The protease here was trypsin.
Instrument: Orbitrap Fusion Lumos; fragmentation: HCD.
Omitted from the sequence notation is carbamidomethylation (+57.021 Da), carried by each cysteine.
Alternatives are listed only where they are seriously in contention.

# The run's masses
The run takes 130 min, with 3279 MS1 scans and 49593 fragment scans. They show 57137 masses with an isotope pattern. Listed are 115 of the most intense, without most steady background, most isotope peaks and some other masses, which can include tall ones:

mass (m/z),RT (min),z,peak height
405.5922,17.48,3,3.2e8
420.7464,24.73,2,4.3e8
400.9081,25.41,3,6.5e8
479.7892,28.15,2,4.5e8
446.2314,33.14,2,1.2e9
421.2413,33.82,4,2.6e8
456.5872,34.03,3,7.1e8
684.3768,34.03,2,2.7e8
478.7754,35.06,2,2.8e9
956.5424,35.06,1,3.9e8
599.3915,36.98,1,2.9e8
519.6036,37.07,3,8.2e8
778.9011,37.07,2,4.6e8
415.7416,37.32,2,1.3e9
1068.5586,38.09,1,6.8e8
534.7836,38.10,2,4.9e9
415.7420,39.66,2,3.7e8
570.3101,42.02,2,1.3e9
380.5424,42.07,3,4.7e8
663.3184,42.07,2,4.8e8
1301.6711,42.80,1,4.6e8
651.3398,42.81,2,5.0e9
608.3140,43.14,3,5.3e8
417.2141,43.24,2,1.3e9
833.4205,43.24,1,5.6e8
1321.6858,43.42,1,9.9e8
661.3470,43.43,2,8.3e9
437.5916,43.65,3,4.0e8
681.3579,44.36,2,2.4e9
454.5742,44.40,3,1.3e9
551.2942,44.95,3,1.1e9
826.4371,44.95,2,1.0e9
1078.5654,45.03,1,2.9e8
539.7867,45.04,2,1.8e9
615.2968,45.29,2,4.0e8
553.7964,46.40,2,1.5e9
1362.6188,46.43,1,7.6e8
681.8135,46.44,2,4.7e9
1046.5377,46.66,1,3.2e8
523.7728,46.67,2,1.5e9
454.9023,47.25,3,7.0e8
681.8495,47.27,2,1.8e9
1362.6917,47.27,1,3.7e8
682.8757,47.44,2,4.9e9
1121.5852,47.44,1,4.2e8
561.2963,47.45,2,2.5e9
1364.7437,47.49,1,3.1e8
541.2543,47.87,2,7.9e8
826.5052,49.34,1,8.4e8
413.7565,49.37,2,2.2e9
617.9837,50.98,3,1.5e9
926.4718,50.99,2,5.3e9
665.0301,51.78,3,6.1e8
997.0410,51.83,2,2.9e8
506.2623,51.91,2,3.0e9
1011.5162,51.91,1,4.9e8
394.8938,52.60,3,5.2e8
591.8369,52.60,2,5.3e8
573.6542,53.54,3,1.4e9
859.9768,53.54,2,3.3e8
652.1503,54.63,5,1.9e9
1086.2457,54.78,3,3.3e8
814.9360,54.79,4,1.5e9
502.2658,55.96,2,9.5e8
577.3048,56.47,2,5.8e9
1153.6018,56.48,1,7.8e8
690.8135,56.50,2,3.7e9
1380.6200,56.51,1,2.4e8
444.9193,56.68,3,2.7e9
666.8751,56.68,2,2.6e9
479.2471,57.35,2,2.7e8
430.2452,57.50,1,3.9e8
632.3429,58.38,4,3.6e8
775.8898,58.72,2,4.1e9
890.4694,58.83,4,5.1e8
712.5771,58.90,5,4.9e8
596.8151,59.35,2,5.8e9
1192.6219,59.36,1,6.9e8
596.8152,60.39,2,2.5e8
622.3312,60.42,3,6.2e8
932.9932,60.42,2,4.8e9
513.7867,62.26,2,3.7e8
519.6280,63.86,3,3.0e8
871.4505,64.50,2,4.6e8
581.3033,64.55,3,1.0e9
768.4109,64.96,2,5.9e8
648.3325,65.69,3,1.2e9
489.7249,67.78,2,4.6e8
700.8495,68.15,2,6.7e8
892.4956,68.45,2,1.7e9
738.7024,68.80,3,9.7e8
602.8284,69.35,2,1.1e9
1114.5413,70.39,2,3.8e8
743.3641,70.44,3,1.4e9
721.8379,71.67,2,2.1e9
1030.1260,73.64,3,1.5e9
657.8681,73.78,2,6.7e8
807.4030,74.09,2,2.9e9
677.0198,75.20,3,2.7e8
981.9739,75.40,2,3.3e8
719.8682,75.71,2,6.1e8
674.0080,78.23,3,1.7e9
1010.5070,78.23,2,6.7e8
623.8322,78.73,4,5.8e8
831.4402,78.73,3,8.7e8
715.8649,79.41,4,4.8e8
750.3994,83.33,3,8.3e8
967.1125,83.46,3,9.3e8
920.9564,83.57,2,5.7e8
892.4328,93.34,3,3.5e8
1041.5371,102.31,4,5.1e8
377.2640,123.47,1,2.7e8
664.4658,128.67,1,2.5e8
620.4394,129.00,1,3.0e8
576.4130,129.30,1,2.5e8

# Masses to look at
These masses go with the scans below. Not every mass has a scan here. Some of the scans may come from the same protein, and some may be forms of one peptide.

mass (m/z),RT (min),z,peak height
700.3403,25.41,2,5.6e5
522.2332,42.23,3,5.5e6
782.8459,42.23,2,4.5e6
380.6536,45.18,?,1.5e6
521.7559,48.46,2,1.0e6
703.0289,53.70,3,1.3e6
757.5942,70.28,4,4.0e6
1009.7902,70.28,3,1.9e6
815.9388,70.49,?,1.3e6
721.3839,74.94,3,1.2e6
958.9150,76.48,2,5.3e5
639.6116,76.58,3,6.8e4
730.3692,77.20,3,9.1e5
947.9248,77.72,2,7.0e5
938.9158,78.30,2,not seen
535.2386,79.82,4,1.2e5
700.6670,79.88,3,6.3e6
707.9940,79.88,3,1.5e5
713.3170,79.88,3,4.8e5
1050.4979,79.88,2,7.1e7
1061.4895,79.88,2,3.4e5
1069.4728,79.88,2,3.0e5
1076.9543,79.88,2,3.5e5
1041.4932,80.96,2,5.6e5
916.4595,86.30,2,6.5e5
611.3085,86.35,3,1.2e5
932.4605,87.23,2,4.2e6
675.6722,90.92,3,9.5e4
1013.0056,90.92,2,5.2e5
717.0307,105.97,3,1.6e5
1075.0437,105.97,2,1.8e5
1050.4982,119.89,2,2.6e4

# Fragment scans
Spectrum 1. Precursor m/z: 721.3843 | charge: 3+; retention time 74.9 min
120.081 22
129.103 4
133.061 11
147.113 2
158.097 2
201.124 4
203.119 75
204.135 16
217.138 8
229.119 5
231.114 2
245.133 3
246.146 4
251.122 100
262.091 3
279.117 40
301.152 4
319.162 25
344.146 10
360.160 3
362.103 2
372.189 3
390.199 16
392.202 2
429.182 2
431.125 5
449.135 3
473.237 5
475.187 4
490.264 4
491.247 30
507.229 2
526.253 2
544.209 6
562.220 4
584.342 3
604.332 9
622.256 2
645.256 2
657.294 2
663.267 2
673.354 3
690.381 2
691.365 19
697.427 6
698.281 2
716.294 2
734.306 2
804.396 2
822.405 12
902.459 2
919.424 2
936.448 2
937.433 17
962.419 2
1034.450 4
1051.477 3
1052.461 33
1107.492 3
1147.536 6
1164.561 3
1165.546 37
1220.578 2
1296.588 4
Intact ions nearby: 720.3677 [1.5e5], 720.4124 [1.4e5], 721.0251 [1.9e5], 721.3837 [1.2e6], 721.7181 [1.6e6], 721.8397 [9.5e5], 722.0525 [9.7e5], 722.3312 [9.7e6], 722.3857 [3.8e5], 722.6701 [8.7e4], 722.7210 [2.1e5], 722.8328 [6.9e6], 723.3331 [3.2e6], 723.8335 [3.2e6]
Annotated peaks:
- 133.061: y1
- 229.119: y2-NH3
- 246.146: y2
- 301.152: b3
- 584.342: b6
- 697.427: b7
- 902.459: b18++
Matches:
1. DKGIGLIPTVNSPGHMDAILN: moderate, 65%
2. another sequence or form: very low, 35%

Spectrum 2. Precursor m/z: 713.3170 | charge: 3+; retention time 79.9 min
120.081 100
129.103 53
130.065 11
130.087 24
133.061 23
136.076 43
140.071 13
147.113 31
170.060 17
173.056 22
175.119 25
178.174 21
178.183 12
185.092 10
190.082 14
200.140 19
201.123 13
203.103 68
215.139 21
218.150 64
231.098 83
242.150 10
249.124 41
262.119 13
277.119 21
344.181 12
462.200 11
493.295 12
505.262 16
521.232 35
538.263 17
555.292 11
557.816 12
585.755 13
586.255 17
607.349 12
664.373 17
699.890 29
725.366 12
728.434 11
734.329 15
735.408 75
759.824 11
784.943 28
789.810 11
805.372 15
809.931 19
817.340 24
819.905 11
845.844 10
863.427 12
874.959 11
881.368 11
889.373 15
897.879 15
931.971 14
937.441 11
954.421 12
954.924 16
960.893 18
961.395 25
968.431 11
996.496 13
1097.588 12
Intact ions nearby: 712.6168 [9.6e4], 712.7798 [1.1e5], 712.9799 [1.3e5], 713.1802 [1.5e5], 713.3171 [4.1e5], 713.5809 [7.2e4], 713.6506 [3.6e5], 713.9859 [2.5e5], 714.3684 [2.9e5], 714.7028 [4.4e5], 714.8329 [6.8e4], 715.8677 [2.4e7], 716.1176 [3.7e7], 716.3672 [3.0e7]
Annotated peaks:
- 120.081: immonium F
- 129.103: y1-H2O
- 130.087: y1-NH3
- 136.076: immonium Y
- 147.113: y1
- 200.140: y2-H2O
- 201.123: y2-NH3
- 203.103: a2
- 218.150: y2
- 231.098: b2
- 344.181: b3
- 505.262: y5
- 734.329: y7
- 805.372: y8
- 889.373: y16-NH3++
- 897.879: y16++
- 954.421: y17++
- 954.924: y17++ iso1
- 968.431: y9
Matches:
1. TEIFNIGLDEYANDATDAK with a calcium ion in place of two protons (+37.947 Da) (unlocalised): low, 40%
2. another sequence or form: low, 60%

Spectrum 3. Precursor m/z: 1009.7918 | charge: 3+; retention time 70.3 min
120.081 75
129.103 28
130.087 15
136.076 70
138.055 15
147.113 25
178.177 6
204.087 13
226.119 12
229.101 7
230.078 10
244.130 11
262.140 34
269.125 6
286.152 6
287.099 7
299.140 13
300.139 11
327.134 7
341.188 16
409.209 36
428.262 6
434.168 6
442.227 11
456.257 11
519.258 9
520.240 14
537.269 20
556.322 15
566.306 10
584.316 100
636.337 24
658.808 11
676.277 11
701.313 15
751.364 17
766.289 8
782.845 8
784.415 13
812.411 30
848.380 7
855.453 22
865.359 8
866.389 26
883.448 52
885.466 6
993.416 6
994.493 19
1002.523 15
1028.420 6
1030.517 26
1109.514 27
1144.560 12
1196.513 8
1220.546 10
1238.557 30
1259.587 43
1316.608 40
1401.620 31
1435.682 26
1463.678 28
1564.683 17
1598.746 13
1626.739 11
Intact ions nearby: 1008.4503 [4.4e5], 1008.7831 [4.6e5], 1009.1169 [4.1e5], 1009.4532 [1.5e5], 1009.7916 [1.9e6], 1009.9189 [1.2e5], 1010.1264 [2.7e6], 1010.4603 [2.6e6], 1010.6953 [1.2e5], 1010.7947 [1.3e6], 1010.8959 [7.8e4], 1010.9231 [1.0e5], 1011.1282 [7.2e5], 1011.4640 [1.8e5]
Annotated peaks:
- 120.081: immonium F
- 129.103: y1-H2O
- 130.087: y1-NH3
- 136.076: immonium Y
- 147.113: y1
- 226.119: int(QP)
- 229.101: int(PM)
- 230.078: int(ND)
- 244.130: y2-H2O
- 262.140: y2
- 269.125: b2-NH3
- 286.152: b2
- 287.099: int(NDG)
- 299.140: int(YY-CO)
- 300.139: int(PMA)
- 327.134: int(YY)
- 341.188: b6++
- 409.209: y3
- 428.262: a4
- 434.168: int(FNDG)
- 442.227: b8++
- 456.257: b4
- 519.258: y4-H2O
- 520.240: y4-NH3
- 537.269: y4
- 556.322: a5
- 566.306: b5-H2O
- 584.316: b5
- 636.337: y5
- 658.808: b12++
- 676.277: int(PMAFND)
- 701.313: y11++
- 751.364: y6
- 782.845: y12++
- 784.415: a7
- 812.411: b7
- 848.380: y7-H2O
- 855.453: a8
- 866.389: y7
- 883.448: b8
- 994.493: y8
- 1002.523: a9
- 1030.517: b9
- 1109.514: y9
- 1144.560: b10
- 1196.513: b20++
- 1220.546: y10-H2O
- 1238.557: y10
- 1259.587: b11
- 1316.608: b12
- 1401.620: y11
- 1435.682: a13
- 1463.678: b13
- 1564.683: y12
- 1598.746: a14
- 1626.739: b14
Matches:
1. ERGLQPMAFNDGFYYEDKDDVQFDK: very high, 99%

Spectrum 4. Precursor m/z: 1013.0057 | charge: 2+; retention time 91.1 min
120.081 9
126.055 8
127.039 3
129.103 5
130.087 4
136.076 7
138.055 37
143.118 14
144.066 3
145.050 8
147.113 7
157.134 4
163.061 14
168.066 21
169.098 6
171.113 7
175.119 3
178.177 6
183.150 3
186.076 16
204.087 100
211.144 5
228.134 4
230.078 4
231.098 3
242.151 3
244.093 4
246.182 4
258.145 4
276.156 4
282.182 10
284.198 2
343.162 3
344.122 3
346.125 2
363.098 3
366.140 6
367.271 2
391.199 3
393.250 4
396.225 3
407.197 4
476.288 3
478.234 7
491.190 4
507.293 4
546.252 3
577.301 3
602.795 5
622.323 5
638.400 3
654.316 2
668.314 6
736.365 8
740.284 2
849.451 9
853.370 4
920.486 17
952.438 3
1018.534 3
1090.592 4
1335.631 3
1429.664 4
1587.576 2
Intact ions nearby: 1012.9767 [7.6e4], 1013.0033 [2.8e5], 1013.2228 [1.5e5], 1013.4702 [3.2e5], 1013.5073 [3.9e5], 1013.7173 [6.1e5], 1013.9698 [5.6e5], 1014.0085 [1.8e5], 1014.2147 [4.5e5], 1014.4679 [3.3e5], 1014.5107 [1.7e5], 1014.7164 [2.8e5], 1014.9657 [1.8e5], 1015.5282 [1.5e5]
Annotated peaks:
- 129.103: y1-H2O
- 130.087: y1-NH3
- 147.113: y1
- 183.150: a2
- 211.144: b2
- 258.145: y2-H2O
- 276.156: y2
- 282.182: b3
- 407.197: y3
- 478.234: y4
- 577.301: y5
- 602.795: b12++
- 668.314: b13++
- 1335.631: b13
- 1429.664: y13
Matches:
1. IPAINSPGHMDAMLVAMEK: very high, 99%

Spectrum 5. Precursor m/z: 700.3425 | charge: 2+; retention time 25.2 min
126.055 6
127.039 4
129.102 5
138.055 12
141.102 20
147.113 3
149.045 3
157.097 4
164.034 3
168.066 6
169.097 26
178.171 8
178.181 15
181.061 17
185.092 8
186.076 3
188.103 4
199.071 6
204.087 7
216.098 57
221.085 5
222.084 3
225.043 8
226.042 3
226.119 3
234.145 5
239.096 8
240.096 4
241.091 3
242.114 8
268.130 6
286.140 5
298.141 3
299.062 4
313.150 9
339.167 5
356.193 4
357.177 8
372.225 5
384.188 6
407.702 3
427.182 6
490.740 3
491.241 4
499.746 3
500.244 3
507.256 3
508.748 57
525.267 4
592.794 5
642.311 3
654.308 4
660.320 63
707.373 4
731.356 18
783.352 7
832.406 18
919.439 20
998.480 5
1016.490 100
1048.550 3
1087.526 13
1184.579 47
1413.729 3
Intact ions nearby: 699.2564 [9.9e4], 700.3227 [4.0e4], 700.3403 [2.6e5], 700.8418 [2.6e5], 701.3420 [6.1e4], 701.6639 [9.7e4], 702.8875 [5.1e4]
Annotated peaks:
- 129.102: y1-H2O
- 141.102: int(PA-CO)
- 147.113: y1
- 157.097: int(PS-CO)
- 169.097: int(PA)
- 185.092: int(PS)
- 188.103: a2
- 199.071: b2-NH3
- 216.098: b2
- 226.119: int(QP)
- 234.145: y2
- 268.130: int(PST-H2O)
- 286.140: int(PST)
- 298.141: int(PAE)
- 313.150: b3
- 356.193: a4
- 357.177: y7-H2O++
- 384.188: b4
- 407.702: y8-H2O++
- 427.182: int(PAEE)
- 499.746: y10-H2O++
- 500.244: y10-H2O++ iso1
- 508.748: y10++
- 525.267: int(PAPSTA)
- 592.794: y12++
- 642.311: y6-H2O
- 660.320: y6
- 731.356: y7
- 832.406: y8
- 919.439: y9
- 998.480: y10-H2O
- 1016.490: y10
- 1087.526: y11
- 1184.579: y12
Matches:
1. SQPAPSTAPAEESK: very high, 99%

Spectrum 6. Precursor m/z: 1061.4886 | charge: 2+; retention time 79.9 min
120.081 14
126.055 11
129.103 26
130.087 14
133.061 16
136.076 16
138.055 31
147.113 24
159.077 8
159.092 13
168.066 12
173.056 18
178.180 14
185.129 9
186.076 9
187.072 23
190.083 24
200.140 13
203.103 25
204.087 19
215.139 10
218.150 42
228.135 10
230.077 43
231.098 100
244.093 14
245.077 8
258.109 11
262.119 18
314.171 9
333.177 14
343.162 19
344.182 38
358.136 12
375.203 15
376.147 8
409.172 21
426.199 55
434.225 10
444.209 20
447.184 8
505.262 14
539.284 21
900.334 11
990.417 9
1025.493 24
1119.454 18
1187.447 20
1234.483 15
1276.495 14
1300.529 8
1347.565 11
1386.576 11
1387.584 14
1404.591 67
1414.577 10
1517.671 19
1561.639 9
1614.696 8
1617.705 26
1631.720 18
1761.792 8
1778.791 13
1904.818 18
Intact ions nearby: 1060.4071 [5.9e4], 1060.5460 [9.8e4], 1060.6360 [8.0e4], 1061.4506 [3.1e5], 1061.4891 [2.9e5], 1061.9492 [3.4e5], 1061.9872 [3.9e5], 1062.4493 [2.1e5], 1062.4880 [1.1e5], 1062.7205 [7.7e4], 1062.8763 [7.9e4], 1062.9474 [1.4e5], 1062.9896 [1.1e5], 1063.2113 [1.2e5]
Annotated peaks:
- 120.081: immonium F
- 129.103: y1-H2O
- 130.087: y1-NH3
- 136.076: immonium Y
- 147.113: y1
- 159.077: int(DA-CO)
- 187.072: int(DA)
- 200.140: y2-H2O
- 203.103: a2
- 218.150: y2
- 228.135: int(NI)
- 230.077: int(ND)
- 231.098: b2
- 262.119: int(FN)
- 333.177: y3
- 344.182: b3
- 375.203: int(IFN)
- 434.225: y4
- 505.262: y5
- 1025.493: b9
- 1234.483: y11
- 1347.565: y12
- 1386.576: y13-H2O
- 1387.584: y13-H2O iso1
- 1404.591: y13
- 1517.671: y14
- 1614.696: y15-NH3
- 1617.705: b14
- 1631.720: y15
- 1778.791: y16
- 1904.818: b17
Matches:
1. TEIFNIGLDEYANDATDAK and a sodium ion in place of a proton (+21.982 Da), position not fixed by the fragments: high, 90%

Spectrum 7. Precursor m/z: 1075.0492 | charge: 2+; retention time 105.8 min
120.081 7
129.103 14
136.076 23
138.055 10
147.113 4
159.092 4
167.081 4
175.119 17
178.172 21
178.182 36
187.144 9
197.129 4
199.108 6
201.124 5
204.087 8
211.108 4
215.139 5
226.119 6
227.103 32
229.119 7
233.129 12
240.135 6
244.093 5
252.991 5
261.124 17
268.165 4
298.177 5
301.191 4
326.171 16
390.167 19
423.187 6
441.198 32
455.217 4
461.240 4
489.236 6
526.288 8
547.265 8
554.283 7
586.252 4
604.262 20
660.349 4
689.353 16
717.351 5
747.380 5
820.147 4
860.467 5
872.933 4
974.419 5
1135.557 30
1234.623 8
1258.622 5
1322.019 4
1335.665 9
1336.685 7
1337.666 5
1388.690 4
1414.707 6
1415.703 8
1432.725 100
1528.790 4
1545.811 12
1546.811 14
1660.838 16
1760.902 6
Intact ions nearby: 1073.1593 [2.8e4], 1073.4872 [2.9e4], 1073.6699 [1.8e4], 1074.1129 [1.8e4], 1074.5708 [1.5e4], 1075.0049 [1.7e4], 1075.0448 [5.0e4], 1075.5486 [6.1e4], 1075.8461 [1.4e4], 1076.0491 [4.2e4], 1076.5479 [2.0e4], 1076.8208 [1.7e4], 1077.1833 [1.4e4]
Annotated peaks:
- 136.076: immonium Y
- 159.092: immonium W
- 175.119: y1
- 199.108: int(PT)
- 201.124: int(TV)
- 211.108: int(EV-H2O)
- 227.103: int(PE)
- 229.119: int(EV)
- 233.129: a2
- 261.124: b2
- 298.177: int(PTV)
- 326.171: int(PEV)
- 390.167: b3
- 441.198: int(PEVD)
- 461.240: a4
- 489.236: b4
- 547.265: y4
- 554.283: int(PEVDL)
- 586.252: b5-H2O
- 604.262: b5
- 660.349: y5
- 689.353: a6
- 717.351: b6
- 747.380: y6
- 860.467: y7
- 1135.557: y10
- 1234.623: y11
- 1335.665: y12
- 1414.707: y13-H2O
- 1415.703: y13-NH3
- 1432.725: y13
- 1528.790: y14-NH3
- 1545.811: y14
- 1546.811: y14 iso1
- 1660.838: y15
Matches:
1. YPEVDLPTVGSMLSIWADR: high, 90%

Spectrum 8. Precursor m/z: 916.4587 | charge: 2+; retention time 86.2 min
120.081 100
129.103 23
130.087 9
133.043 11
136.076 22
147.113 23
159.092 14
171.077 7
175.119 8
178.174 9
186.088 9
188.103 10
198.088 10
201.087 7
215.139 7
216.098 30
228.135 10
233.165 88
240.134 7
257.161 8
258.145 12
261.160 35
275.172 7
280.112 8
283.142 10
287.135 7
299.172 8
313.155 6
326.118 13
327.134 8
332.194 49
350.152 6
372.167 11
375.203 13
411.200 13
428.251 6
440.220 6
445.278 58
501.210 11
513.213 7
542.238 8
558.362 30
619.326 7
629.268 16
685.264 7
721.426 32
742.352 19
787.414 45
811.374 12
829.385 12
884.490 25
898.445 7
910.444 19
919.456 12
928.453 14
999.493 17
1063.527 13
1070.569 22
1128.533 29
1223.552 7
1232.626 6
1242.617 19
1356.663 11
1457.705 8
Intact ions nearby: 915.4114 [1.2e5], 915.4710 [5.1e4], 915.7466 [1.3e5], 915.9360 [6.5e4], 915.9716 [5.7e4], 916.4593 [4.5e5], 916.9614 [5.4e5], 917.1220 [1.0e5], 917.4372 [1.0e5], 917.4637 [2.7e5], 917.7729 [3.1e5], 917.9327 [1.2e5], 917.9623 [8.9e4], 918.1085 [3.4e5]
Annotated peaks:
- 120.081: immonium F
- 129.103: y1-H2O
- 130.087: y1-NH3
- 136.076: immonium Y
- 147.113: y1
- 159.092: immonium W
- 186.088: int(GQ)
- 188.103: int(NT-CO)
- 198.088: int(NT-H2O)
- 216.098: int(NT)
- 228.135: int(LN)
- 233.165: a2
- 257.161: y2-H2O
- 258.145: y2-NH3
- 261.160: b2
- 275.172: y2
- 299.172: int(LGQ)
- 327.134: int(YY)
- 332.194: y3
- 350.152: int(WY)
- 375.203: b3
- 428.251: y4-NH3
- 440.220: int(YYI)
- 445.278: y4
- 513.213: int(WYY)
- 558.362: y5
- 721.426: y6
- 884.490: y7
- 1070.569: y8
- 1242.617: y10
- 1356.663: y11
- 1457.705: y12
Matches:
1. FLNTNGDWYYILGQK: very high, 99%

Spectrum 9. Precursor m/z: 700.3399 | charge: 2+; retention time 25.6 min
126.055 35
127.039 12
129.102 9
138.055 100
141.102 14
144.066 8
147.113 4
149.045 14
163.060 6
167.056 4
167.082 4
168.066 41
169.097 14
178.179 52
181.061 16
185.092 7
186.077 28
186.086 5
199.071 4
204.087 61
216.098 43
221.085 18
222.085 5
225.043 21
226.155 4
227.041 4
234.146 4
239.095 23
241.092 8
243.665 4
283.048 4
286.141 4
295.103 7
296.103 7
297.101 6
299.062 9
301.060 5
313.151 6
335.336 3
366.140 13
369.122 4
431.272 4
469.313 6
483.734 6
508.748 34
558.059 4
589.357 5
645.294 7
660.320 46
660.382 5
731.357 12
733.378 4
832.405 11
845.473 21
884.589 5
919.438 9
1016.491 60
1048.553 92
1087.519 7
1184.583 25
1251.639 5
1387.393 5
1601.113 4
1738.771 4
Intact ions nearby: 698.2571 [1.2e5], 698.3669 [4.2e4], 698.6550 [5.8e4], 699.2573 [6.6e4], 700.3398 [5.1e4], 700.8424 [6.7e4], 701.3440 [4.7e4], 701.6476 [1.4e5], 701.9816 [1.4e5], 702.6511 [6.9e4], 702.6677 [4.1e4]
The same precursor as scan 5 and at about the same time. Recurring here: scan 5's y6, y7, y8, y9, y10, y10++, y11 and y12.
Annotated peaks:
- 129.102: y1-H2O
- 147.113: y1
- 199.071: b2-NH3
- 216.098: b2
- 234.146: y2
- 286.141: int(PST)
- 313.151: b3
- 508.748: y10++
- 660.320: y6
- 731.357: y7
- 832.405: y8
- 919.438: y9
- 1016.491: y10
- 1087.519: y11
- 1184.583: y12
Matches:
1. SQPAPSTAPAEESK: very high, 99%

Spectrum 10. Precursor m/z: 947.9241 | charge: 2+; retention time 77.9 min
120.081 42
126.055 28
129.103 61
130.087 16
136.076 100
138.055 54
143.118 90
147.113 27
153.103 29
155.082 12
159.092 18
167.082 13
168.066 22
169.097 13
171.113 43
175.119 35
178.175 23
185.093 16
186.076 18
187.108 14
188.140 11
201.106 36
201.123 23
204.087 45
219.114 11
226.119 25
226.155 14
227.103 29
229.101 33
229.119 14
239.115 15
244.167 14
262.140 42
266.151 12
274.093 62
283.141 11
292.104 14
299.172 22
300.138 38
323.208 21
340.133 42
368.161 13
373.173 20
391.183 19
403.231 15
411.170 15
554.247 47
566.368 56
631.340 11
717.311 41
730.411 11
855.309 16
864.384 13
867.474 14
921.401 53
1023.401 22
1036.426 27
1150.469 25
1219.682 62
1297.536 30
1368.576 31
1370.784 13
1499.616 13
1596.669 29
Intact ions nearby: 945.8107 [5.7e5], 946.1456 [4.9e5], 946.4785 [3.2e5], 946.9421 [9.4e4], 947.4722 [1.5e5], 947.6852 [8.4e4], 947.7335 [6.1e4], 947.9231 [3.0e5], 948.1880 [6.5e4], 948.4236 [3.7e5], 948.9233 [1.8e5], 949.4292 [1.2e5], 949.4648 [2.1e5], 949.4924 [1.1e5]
Annotated peaks:
- 120.081: immonium F
- 129.103: y1-H2O
- 130.087: y1-NH3
- 136.076: immonium Y
- 143.118: a2
- 147.113: y1
- 153.103: b2-H2O
- 171.113: b2
- 201.106: int(PM-CO)
- 219.114: int(AF)
- 226.119: int(QP)
- 229.101: int(PM)
- 262.140: y2
- 299.172: b3
- 300.138: int(PMA)
- 368.161: int(GFY)
- 373.173: y3-H2O
- 391.183: y3
- 554.247: y4
- 717.311: y5
- 864.384: y6
- 921.401: y7
- 1036.426: y8
- 1150.469: y9
- 1297.536: y10
- 1368.576: y11
- 1499.616: y12
- 1596.669: y13
Matches:
1. GLQPMAFNDGFYYEDK: very high, 99%

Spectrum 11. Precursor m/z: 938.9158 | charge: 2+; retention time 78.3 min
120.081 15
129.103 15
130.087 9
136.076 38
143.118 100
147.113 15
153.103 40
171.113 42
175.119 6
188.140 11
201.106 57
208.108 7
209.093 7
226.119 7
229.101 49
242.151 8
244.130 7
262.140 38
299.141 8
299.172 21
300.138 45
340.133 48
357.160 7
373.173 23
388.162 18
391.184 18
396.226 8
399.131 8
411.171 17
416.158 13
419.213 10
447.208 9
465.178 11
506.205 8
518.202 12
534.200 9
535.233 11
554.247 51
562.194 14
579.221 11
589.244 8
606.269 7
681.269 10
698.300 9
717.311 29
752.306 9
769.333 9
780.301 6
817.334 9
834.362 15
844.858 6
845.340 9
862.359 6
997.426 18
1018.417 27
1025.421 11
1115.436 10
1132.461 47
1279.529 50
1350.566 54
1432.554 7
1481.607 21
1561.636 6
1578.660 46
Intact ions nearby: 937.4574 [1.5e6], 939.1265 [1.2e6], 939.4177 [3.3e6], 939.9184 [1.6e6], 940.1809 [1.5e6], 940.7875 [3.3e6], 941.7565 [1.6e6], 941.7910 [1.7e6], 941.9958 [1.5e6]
Compared with scan 10, this peptide measures about 18.02 Da lighter. Recurring here: scan 10's b2, b3, y1, y2, y3, y4 and y5. Moved by the same mass: scan 10's y8 to 1018.417, y9 to 1132.461, y10 to 1279.529, y11 to 1350.566, y12 to 1481.607.
Annotated peaks:
- 120.081: immonium F
- 129.103: y1-H2O
- 130.087: y1-NH3
- 136.076: immonium Y
- 143.118: a2
- 147.113: y1
- 153.103: b2-H2O
- 171.113: b2
- 201.106: int(PM-CO)
- 226.119: int(QP)
- 229.101: int(PM)
- 242.151: int(LQ)
- 244.130: y2-H2O
- 262.140: y2
- 299.172: b3
- 300.138: int(PMA)
- 357.160: int(QPM)
- 373.173: y3-H2O
- 391.184: y3
- 396.226: b4
- 416.158: int(FND[Dehydrated]G)
- 447.208: int(PMAF)
- 465.178: int(D[Dehydrated]GFY)
- 554.247: y4
- 717.311: y5
- 844.858: y14-H2O++
- 1018.417: y8
- 1115.436: y9-NH3
- 1132.461: y9
- 1279.529: y10
- 1350.566: y11
- 1481.607: y12
- 1561.636: y13-NH3
- 1578.660: y13
Matches:
1. GLQPMAFND[Dehydrated]GFYYEDK: high, 85%
2. another sequence or form: very low, 15%

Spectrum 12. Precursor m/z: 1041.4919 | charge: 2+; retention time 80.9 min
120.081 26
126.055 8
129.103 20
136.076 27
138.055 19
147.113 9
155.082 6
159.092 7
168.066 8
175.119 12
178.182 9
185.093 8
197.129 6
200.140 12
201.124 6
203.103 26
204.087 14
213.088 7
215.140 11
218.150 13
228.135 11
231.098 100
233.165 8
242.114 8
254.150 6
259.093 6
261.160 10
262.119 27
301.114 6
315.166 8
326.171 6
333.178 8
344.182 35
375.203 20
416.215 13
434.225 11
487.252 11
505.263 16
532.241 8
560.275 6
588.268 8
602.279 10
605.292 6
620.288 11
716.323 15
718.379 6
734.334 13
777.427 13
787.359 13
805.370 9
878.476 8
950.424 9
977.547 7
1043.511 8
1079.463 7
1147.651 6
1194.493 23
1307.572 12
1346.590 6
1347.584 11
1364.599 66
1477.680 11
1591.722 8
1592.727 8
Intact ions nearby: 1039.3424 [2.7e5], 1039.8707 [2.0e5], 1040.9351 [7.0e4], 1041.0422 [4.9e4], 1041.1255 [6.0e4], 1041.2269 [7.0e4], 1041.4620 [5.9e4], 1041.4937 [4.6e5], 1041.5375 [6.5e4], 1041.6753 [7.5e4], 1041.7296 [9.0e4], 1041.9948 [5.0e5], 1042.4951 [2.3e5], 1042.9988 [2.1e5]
Annotated peaks: nothing assigned
Matches: not identified

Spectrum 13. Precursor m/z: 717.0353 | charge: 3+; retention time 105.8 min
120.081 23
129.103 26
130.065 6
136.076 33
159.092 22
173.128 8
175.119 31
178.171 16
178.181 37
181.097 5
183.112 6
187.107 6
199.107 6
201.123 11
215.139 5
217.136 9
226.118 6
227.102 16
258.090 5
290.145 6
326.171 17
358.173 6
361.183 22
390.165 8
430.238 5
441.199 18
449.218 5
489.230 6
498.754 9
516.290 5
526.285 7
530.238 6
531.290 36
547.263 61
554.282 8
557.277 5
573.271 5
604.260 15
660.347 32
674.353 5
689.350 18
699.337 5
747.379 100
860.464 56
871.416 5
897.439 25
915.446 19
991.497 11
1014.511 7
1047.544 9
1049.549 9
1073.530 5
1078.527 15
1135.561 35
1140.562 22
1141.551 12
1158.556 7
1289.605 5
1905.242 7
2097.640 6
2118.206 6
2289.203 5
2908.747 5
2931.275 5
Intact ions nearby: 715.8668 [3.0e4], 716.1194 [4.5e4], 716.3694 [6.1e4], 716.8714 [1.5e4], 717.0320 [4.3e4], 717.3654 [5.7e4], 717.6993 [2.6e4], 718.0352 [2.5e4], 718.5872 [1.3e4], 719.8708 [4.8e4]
Same neutral mass as scan 7, in a different charge state and at about the same time. Recurring here: that scan's b4, b5, y1, y4, y5, y6, y7 and y10.
Annotated peaks:
- 136.076: immonium Y
- 159.092: immonium W
- 173.128: int(TV-CO)
- 175.119: y1
- 181.097: y3++
- 183.112: int(TV-H2O)
- 199.107: int(PT)
- 201.123: int(TV)
- 227.102: int(PE)
- 290.145: y2
- 326.171: int(PEV)
- 361.183: y3
- 390.165: b3
- 441.199: int(PEVD)
- 489.230: b4
- 530.238: y4-NH3
- 547.263: y4
- 554.282: int(PEVDL)
- 573.271: int(PTVGSM)
- 604.260: b5
- 660.347: y5
- 699.337: b6-H2O
- 747.379: y6
- 860.464: y7
- 897.439: b8-H2O
- 915.446: b8
- 991.497: y8
- 1014.511: b9
- 1078.527: y9
- 1135.561: y10
- 1140.562: b11-H2O
- 1158.556: b11
- 1289.605: b12
Matches:
1. YPEVDLPTVGSMLSIWADR: high, 90%

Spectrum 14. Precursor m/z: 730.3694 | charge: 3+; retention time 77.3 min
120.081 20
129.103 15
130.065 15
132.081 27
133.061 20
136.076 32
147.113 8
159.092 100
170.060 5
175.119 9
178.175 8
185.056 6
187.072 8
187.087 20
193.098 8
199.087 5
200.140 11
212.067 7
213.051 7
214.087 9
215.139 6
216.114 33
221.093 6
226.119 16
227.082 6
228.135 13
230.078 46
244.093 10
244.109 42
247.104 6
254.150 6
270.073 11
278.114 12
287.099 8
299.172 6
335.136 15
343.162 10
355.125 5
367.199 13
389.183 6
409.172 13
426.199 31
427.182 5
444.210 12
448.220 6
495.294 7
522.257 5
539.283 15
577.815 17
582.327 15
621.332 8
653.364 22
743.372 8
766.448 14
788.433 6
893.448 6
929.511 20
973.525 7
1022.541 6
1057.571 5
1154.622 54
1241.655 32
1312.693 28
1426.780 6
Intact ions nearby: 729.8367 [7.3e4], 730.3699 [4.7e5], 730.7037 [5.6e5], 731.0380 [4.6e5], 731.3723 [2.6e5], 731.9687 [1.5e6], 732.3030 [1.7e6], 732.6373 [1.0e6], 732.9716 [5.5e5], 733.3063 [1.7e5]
Annotated peaks:
- 129.103: y1-H2O
- 136.076: immonium Y
- 147.113: y1
- 159.092: immonium W
- 193.098: int(GY-CO)
- 200.140: int(NL-CO)
- 216.114: a2
- 221.093: int(GY)
- 226.119: int(PQ)
- 228.135: int(NL)
- 244.109: b2
- 278.114: int(YN)
- 299.172: int(NLA)
- 335.136: int(GYN)
- 367.199: y3
- 389.183: int(PQY)
- 448.220: int(GYNL)
- 495.294: y4
- 577.815: y10++
- 582.327: y5
- 621.332: y11++
- 653.364: y6
- 766.448: y7
- 929.511: y8
- 1057.571: y9
- 1154.622: y10
- 1241.655: y11
- 1312.693: y12
Matches:
1. GWWGYNLASPQYLASKGYK: very high, 98%

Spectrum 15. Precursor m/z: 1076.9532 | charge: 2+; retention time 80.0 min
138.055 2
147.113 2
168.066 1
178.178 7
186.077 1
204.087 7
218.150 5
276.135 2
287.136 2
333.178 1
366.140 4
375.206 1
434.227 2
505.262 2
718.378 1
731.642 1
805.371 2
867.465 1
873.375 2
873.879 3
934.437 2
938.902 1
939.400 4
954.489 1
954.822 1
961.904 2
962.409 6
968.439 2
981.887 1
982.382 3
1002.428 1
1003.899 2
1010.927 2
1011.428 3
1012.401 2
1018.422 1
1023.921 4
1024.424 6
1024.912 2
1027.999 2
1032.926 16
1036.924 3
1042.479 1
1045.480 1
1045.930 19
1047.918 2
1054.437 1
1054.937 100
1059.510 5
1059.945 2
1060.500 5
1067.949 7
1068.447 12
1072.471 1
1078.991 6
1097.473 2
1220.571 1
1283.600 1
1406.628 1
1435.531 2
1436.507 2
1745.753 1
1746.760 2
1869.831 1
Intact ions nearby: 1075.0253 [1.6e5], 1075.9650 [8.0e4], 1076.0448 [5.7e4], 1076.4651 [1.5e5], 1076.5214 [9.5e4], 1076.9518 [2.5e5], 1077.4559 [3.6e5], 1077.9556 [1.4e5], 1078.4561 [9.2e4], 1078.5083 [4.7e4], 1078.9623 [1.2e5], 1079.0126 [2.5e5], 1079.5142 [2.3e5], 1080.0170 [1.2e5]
Annotated peaks:
- 147.113: y1
- 218.150: y2
- 333.178: y3
- 434.227: y4
- 505.262: y5
- 718.378: b6
- 805.371: y8
- 961.904: y17++
- 968.439: y9
- 1067.949: precursor-H2O++
- 1068.447: precursor-NH3++
- 1097.473: y10
- 1435.531: y13
Matches:
1. TEIFNIGLDEYANDATDAK and an iron(III) ion in place of three protons (+52.911 Da), position not fixed by the fragments: low, 40%
2. another sequence or form: low, 60%

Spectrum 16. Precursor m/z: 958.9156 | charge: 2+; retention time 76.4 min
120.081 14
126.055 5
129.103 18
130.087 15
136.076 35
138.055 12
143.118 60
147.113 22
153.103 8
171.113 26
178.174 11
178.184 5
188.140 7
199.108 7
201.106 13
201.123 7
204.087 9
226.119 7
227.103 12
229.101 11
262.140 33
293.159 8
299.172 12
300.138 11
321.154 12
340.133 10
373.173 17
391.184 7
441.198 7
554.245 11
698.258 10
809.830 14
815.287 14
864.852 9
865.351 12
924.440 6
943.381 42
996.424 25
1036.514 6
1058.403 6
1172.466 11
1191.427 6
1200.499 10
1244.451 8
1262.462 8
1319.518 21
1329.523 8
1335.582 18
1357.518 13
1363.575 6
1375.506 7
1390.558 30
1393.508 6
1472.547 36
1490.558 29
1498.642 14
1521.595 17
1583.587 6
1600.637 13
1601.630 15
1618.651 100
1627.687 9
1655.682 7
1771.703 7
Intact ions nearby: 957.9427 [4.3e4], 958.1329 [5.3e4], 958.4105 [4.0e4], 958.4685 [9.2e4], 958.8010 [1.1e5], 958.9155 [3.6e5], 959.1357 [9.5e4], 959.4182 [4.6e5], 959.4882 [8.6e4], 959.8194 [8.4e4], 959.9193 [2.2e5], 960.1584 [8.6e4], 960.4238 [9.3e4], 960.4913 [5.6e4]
Against scan 10, this peptide measures about 21.98 Da heavier. The peaks in common include that scan's b2, b3, y1, y2, y3 and y4. Moved by the same mass: scan 10's y8 to 1058.403, y10 to 1319.518, y11 to 1390.558, y12 to 1521.595, y13 to 1618.651.
Annotated peaks:
- 120.081: immonium F
- 129.103: y1-H2O
- 130.087: y1-NH3
- 136.076: immonium Y
- 143.118: a2
- 147.113: y1
- 153.103: b2-H2O
- 171.113: b2
- 201.106: int(PM-CO)
- 226.119: int(QP)
- 229.101: int(PM)
- 262.140: y2
- 299.172: b3
- 300.138: int(PMA)
- 373.173: y3-H2O
- 391.184: y3
- 554.245: y4
- 698.258: int(PMAFND[Cation:Na])
- 809.830: y13++
- 864.852: y14-H2O++
- 865.351: y14-NH3++
- 996.424: b9
- 1058.403: y8
- 1319.518: y10
- 1335.582: a12
- 1363.575: b12
- 1390.558: y11
- 1521.595: y12
- 1600.637: y13-H2O
- 1601.630: y13-NH3
- 1618.651: y13
- 1627.687: a14
- 1655.682: b14
Matches:
1. GLQPMAFNDGFYYEDK and a sodium ion in place of a proton (+21.982 Da), position not fixed by the fragments: high, 90%

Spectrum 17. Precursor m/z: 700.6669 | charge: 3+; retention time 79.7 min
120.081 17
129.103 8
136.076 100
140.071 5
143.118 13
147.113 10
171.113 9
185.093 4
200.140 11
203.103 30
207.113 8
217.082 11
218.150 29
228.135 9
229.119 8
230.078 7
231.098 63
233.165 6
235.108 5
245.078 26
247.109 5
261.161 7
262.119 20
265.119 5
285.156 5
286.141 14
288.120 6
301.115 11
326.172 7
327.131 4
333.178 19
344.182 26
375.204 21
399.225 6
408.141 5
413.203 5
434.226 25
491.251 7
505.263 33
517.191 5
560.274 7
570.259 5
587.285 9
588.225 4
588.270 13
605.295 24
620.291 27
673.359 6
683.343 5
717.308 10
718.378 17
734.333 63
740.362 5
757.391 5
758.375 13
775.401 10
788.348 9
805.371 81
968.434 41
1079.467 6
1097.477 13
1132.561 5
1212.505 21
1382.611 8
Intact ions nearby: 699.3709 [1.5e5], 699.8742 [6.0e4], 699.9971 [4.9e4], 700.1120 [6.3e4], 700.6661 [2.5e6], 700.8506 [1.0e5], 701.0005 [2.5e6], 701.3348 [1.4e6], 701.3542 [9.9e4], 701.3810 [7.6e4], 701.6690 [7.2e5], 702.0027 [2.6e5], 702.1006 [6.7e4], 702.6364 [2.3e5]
Relative to scan 6, this peptide measures about 21.98 Da lighter. Shared peaks include scan 6's b2, b3, y1, y2, y3, y4 and y5. Moved by the same mass: scan 6's y11 to 1212.505, y13 to 1382.611.
Annotated peaks:
- 120.081: immonium F
- 129.103: y1-H2O
- 136.076: immonium Y
- 143.118: int(IG-CO)
- 147.113: y1
- 171.113: int(IG)
- 200.140: y2-H2O
- 203.103: a2
- 207.113: int(YA-CO)
- 217.082: int(TD)
- 218.150: y2
- 228.135: int(NI)
- 229.119: int(LD)
- 230.078: int(ND)
- 231.098: b2
- 233.165: int(IF-CO)
- 235.108: int(YA)
- 245.078: int(DE)
- 261.161: int(IF)
- 262.119: int(FN)
- 285.156: int(NIG)
- 286.141: int(GLD)
- 288.120: int(DAT)
- 301.115: int(AND)
- 326.172: b3-H2O
- 333.178: y3
- 344.182: b3
- 375.204: int(IFN)
- 399.225: int(IGLD)
- 408.141: int(DEY)
- 434.226: y4
- 491.251: b4
- 505.263: y5
- 587.285: b5-H2O
- 588.270: b5-NH3
- 605.295: b5
- 620.291: y6
- 717.308: y7-NH3
- 718.378: b6
- 734.333: y7
- 757.391: b7-H2O
- 758.375: b7-NH3
- 775.401: b7
- 788.348: y8-NH3
- 805.371: y8
- 968.434: y9
- 1079.467: y10-H2O
- 1097.477: y10
- 1132.561: b10
- 1212.505: y11
- 1382.611: y13
Matches:
1. TEIFNIGLDEYANDATDAK: very high, 99%

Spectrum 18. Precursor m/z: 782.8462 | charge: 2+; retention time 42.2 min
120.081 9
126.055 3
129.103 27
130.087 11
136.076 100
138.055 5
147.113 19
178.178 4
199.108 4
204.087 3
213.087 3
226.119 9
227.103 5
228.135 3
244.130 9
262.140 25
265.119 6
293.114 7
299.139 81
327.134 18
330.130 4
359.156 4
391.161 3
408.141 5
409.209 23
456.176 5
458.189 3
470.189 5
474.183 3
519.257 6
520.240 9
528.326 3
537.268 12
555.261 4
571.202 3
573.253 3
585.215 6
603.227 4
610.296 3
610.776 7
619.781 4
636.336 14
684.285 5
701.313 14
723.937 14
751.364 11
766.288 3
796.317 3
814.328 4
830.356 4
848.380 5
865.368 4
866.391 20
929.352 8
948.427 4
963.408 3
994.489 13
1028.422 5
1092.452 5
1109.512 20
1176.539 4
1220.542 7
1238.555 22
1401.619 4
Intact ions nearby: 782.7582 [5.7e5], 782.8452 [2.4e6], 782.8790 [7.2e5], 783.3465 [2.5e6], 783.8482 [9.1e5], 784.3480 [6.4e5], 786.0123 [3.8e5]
Relative to scan 3, the neutral mass is about 1462.68 Da lighter. The peaks in common include that scan's y5, y6, y7, y8, y9, y10, y11 and y11++.
Annotated peaks:
- 120.081: immonium F
- 129.103: y1-H2O
- 130.087: y1-NH3
- 136.076: immonium Y
- 147.113: y1
- 228.135: int(VQ)
- 244.130: y2-H2O
- 262.140: y2
- 265.119: int(YE-CO)
- 293.114: int(YE)
- 299.139: a2
- 327.134: b2
- 330.130: int(DDV)
- 359.156: int(DKD)
- 391.161: int(QFD)
- 408.141: int(YED)
- 409.209: y3
- 456.176: b3
- 458.189: int(DDVQ)
- 474.183: int(DKDD)
- 519.257: y4-H2O
- 520.240: y4-NH3
- 537.268: y4
- 555.261: y9++
- 571.202: b4
- 610.776: y10-H2O++
- 619.781: y10++
- 636.336: y5
- 701.313: y11++
- 751.364: y6
- 796.317: b6-H2O
- 814.328: b6
- 848.380: y7-H2O
- 866.391: y7
- 929.352: b7
- 994.489: y8
- 1028.422: b8
- 1109.512: y9
- 1220.542: y10-H2O
- 1238.555: y10
- 1401.619: y11
Matches:
1. YYEDKDDVQFDK: very high, 99%

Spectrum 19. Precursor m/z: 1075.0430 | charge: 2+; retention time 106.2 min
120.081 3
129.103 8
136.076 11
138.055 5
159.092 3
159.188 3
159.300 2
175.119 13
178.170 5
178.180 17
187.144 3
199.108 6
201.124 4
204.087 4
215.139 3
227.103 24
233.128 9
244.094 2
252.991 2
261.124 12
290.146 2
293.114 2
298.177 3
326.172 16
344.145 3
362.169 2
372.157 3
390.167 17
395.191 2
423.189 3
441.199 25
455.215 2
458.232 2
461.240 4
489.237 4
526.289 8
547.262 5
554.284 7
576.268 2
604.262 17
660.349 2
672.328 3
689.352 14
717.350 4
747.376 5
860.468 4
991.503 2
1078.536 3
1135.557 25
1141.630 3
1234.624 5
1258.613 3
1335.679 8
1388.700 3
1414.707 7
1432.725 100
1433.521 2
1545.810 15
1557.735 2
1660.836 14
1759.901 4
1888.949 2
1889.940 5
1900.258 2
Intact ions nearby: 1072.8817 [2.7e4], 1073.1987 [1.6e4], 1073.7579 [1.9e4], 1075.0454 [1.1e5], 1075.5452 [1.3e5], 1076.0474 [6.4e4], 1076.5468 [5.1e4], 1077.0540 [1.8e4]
Same precursor as scan 7 and at about the same time. Shared peaks include that scan's y6, y7, y10, y11, y12, y13, y14 and y15.
Annotated peaks:
- 136.076: immonium Y
- 159.092: immonium W
- 175.119: y1
- 199.108: int(PT)
- 201.124: int(TV)
- 227.103: int(PE)
- 233.128: a2
- 261.124: b2
- 290.146: y2
- 298.177: int(PTV)
- 326.172: int(PEV)
- 344.145: int(EVD)
- 362.169: a3
- 372.157: b3-H2O
- 390.167: b3
- 441.199: int(PEVD)
- 461.240: a4
- 489.237: b4
- 547.262: y4
- 554.284: int(PEVDL)
- 576.268: a5
- 604.262: b5
- 660.349: y5
- 689.352: a6
- 717.350: b6
- 747.376: y6
- 860.468: y7
- 991.503: y8
- 1078.536: y9
- 1135.557: y10
- 1234.624: y11
- 1335.679: y12
- 1414.707: y13-H2O
- 1432.725: y13
- 1545.810: y14
- 1660.836: y15
- 1759.901: y16
- 1888.949: y17
Matches:
1. YPEVDLPTVGSMLSIWADR: very high, 99%

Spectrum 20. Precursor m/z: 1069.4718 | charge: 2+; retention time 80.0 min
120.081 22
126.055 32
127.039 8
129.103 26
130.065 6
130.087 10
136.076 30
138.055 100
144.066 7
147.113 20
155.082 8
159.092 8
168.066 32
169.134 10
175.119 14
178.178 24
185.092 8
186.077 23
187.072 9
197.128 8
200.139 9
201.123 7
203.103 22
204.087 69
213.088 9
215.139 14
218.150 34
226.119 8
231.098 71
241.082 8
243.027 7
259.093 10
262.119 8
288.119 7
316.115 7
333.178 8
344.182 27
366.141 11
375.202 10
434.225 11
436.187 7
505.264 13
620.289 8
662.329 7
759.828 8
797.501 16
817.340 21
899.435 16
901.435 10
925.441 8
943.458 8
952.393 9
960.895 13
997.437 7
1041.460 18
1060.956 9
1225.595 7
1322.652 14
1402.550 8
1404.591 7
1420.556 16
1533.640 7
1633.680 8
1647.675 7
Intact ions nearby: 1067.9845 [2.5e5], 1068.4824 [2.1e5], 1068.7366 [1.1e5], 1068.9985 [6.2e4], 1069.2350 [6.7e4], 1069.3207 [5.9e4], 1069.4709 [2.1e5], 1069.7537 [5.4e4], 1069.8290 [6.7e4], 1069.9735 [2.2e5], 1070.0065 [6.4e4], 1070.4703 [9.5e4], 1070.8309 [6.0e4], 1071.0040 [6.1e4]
Compared with scan 17, this peptide measures about 37.95 Da heavier. Shared peaks include that scan's b2, b3, y1, y2, y3, y4, y5 and y6. Moved by the same mass: that scan's y13 to 1420.556.
Annotated peaks:
- 120.081: immonium F
- 129.103: y1-H2O
- 130.087: y1-NH3
- 136.076: immonium Y
- 147.113: y1
- 200.139: y2-H2O
- 201.123: y2-NH3
- 203.103: a2
- 213.088: b2-H2O
- 218.150: y2
- 231.098: b2
- 288.119: int(DAT)
- 333.178: y3
- 344.182: b3
- 375.202: int(IFN)
- 434.225: y4
- 505.264: y5
- 620.289: y6
- 1041.460: b9
- 1060.956: precursor-NH3++
- 1402.550: y13-H2O
- 1404.591: b12
- 1420.556: y13
- 1533.640: y14
- 1633.680: b14
- 1647.675: y15
Matches:
1. TEIFNIGLDEYANDATDAK + a calcium ion in place of two protons (+37.947 Da) (site open): high, 90%

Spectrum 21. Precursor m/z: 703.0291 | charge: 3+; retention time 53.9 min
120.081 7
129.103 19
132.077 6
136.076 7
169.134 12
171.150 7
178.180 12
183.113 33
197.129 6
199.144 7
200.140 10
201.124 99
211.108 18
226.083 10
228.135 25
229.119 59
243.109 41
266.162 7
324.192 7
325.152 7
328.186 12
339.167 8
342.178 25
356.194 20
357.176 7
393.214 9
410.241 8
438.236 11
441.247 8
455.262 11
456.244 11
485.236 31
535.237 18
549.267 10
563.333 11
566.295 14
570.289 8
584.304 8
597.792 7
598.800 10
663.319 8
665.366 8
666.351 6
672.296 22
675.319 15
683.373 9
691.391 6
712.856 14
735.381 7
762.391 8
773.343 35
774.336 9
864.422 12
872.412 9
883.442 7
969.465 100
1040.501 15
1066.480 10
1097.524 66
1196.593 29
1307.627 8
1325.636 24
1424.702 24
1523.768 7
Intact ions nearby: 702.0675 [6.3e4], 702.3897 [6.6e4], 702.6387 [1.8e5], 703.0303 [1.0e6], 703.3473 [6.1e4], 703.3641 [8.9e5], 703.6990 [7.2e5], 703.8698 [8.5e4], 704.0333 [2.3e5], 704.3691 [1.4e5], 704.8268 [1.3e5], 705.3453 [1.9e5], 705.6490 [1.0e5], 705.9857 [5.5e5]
Annotated peaks:
- 169.134: int(PV-CO)
- 171.150: int(VV-CO)
- 197.129: int(PV)
- 199.144: int(VV)
- 200.140: int(IN-CO)
- 201.124: a2
- 211.108: b2-H2O
- 228.135: int(IN)
- 229.119: b2
- 243.109: int(NQ)
- 266.162: int(HK)
- 324.192: b3-H2O
- 328.186: int(VVE)
- 342.178: int(NQV)
- 356.194: int(INQ)
- 357.176: int(EVGA)
- 438.236: b4-H2O
- 441.247: int(NQVV)
- 455.262: int(VINQ)
- 456.244: b4
- 485.236: y9++
- 535.237: y5
- 549.267: y11++
- 563.333: int(PVTHK)
- 566.295: b5-H2O
- 584.304: b5
- 598.800: y12++
- 663.319: y13++
- 665.366: b6-H2O
- 666.351: b6-NH3
- 672.296: y6
- 683.373: b6
- 712.856: y14++
- 762.391: y15++
- 773.343: y7
- 872.412: y8
- 883.442: y17++
- 969.465: y9
- 1040.501: y10
- 1097.524: y11
- 1196.593: y12
- 1307.627: y13-H2O
- 1325.636: y13
- 1424.702: y14
- 1523.768: y15
Matches:
1. EVINQVVEVGAPVTHKGDES: very high, 99%

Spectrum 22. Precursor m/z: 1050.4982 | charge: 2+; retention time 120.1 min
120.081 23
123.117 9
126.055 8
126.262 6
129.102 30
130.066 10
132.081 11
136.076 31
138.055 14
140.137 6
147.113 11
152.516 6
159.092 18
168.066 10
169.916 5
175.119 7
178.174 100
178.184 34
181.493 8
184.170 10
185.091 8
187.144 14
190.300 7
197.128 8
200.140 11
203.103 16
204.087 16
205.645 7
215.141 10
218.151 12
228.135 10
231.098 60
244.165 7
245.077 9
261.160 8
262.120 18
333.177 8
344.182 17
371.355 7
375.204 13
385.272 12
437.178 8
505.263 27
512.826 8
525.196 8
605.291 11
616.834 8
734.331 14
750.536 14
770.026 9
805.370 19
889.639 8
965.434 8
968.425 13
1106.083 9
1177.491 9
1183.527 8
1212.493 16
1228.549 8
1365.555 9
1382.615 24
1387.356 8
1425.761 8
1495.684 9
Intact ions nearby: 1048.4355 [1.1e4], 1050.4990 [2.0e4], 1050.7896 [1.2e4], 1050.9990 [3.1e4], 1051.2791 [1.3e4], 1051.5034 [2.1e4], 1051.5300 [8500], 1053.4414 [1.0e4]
Same neutral mass as scan 17, at another charge, but 40 min later. Shared peaks include that scan's y2, y3, y5, y7, y8, y9, y11 and y13.
Annotated peaks:
- 120.081: immonium F
- 129.102: y1-H2O
- 136.076: immonium Y
- 147.113: y1
- 200.140: y2-H2O
- 203.103: a2
- 218.151: y2
- 231.098: b2
- 333.177: y3
- 344.182: b3
- 375.204: int(IFN)
- 505.263: y5
- 605.291: b5
- 734.331: y7
- 805.370: y8
- 968.425: y9
- 1212.493: y11
- 1382.615: y13
- 1495.684: y14
Matches:
1. TEIFNIGLDEYANDATDAK: very high, 99%

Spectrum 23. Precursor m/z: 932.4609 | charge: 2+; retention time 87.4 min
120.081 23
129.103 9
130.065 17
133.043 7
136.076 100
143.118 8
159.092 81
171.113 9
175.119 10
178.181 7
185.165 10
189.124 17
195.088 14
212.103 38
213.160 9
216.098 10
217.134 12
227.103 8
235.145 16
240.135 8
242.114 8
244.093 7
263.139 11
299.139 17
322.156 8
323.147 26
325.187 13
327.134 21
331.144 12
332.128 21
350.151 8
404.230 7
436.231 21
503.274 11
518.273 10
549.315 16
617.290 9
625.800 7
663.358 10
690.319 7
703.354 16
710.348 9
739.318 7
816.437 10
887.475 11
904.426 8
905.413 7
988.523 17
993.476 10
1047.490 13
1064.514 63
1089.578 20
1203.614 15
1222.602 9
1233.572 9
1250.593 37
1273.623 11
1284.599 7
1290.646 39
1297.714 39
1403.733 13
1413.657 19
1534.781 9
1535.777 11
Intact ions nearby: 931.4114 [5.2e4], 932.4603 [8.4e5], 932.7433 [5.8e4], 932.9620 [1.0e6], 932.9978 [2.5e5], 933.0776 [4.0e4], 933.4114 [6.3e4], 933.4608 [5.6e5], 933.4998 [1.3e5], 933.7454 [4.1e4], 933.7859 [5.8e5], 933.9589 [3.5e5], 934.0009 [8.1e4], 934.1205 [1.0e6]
Annotated peaks:
- 136.076: immonium Y
- 159.092: immonium W
- 171.113: y2-H2O
- 185.165: int(VL-CO)
- 189.124: y2
- 195.088: b2
- 213.160: int(VL)
- 216.098: int(NT)
- 235.145: int(YV-CO)
- 263.139: int(YV)
- 299.139: int(YY-CO)
- 322.156: int(WY-CO)
- 323.147: b3
- 327.134: int(YY)
- 350.151: int(WY)
- 436.231: b4
- 549.315: b5
- 617.290: b11-NH3++
- 625.800: b11++
- 663.358: b6
- 993.476: b9
- 1047.490: b10-NH3
- 1064.514: b10
- 1222.602: a11
- 1233.572: b11-NH3
- 1250.593: b11
- 1413.657: b12
Matches:
1. GHQILNTNDAWYYVLG: very high, 99%

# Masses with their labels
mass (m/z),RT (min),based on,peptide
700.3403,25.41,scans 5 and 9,SQPAPSTAPAEESK
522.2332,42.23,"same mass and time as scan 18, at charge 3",YYEDKDDVQFDK
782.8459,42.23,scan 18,YYEDKDDVQFDK
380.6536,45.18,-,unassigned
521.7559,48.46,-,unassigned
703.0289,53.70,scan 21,EVINQVVEVGAPVTHKGDES
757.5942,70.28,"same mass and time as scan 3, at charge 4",ERGLQPMAFNDGFYYEDKDDVQFDK
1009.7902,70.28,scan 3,ERGLQPMAFNDGFYYEDKDDVQFDK
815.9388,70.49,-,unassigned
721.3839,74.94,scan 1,DKGIGLIPTVNSPGHMDAILN (uncertain)
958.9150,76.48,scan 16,"GLQPMAFNDGFYYEDK plus a sodium ion in place of a proton (+21.982 Da), site not determined"
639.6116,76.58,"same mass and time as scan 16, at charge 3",GLQPMAFNDGFYYEDK with a sodium ion in place of a proton (+21.982 Da) (unlocalised)
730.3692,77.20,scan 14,GWWGYNLASPQYLASKGYK
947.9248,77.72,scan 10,GLQPMAFNDGFYYEDK
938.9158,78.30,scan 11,GLQPMAFND[Dehydrated]GFYYEDK
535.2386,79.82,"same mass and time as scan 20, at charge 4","TEIFNIGLDEYANDATDAK plus a calcium ion in place of two protons (+37.947 Da), site not determined"
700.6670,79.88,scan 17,TEIFNIGLDEYANDATDAK
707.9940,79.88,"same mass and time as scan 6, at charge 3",TEIFNIGLDEYANDATDAK + a sodium ion in place of a proton (+21.982 Da) (site open)
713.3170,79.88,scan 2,TEIFNIGLDEYANDATDAK + a calcium ion in place of two protons (+37.947 Da) (site open) (only a guess)
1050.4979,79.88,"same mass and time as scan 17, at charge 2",TEIFNIGLDEYANDATDAK
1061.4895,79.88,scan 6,TEIFNIGLDEYANDATDAK + a sodium ion in place of a proton (+21.982 Da) (site open)
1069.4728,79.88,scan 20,"TEIFNIGLDEYANDATDAK plus a calcium ion in place of two protons (+37.947 Da), site not determined"
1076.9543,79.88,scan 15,TEIFNIGLDEYANDATDAK with an iron(III) ion in place of three protons (+52.911 Da) (unlocalised) (only a guess)
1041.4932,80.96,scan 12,unassigned
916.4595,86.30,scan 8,FLNTNGDWYYILGQK
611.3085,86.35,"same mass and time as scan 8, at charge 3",FLNTNGDWYYILGQK
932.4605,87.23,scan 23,GHQILNTNDAWYYVLG
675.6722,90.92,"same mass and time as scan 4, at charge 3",IPAINSPGHMDAMLVAMEK
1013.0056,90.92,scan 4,IPAINSPGHMDAMLVAMEK
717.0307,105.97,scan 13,YPEVDLPTVGSMLSIWADR
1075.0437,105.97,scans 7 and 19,YPEVDLPTVGSMLSIWADR
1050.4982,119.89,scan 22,TEIFNIGLDEYANDATDAK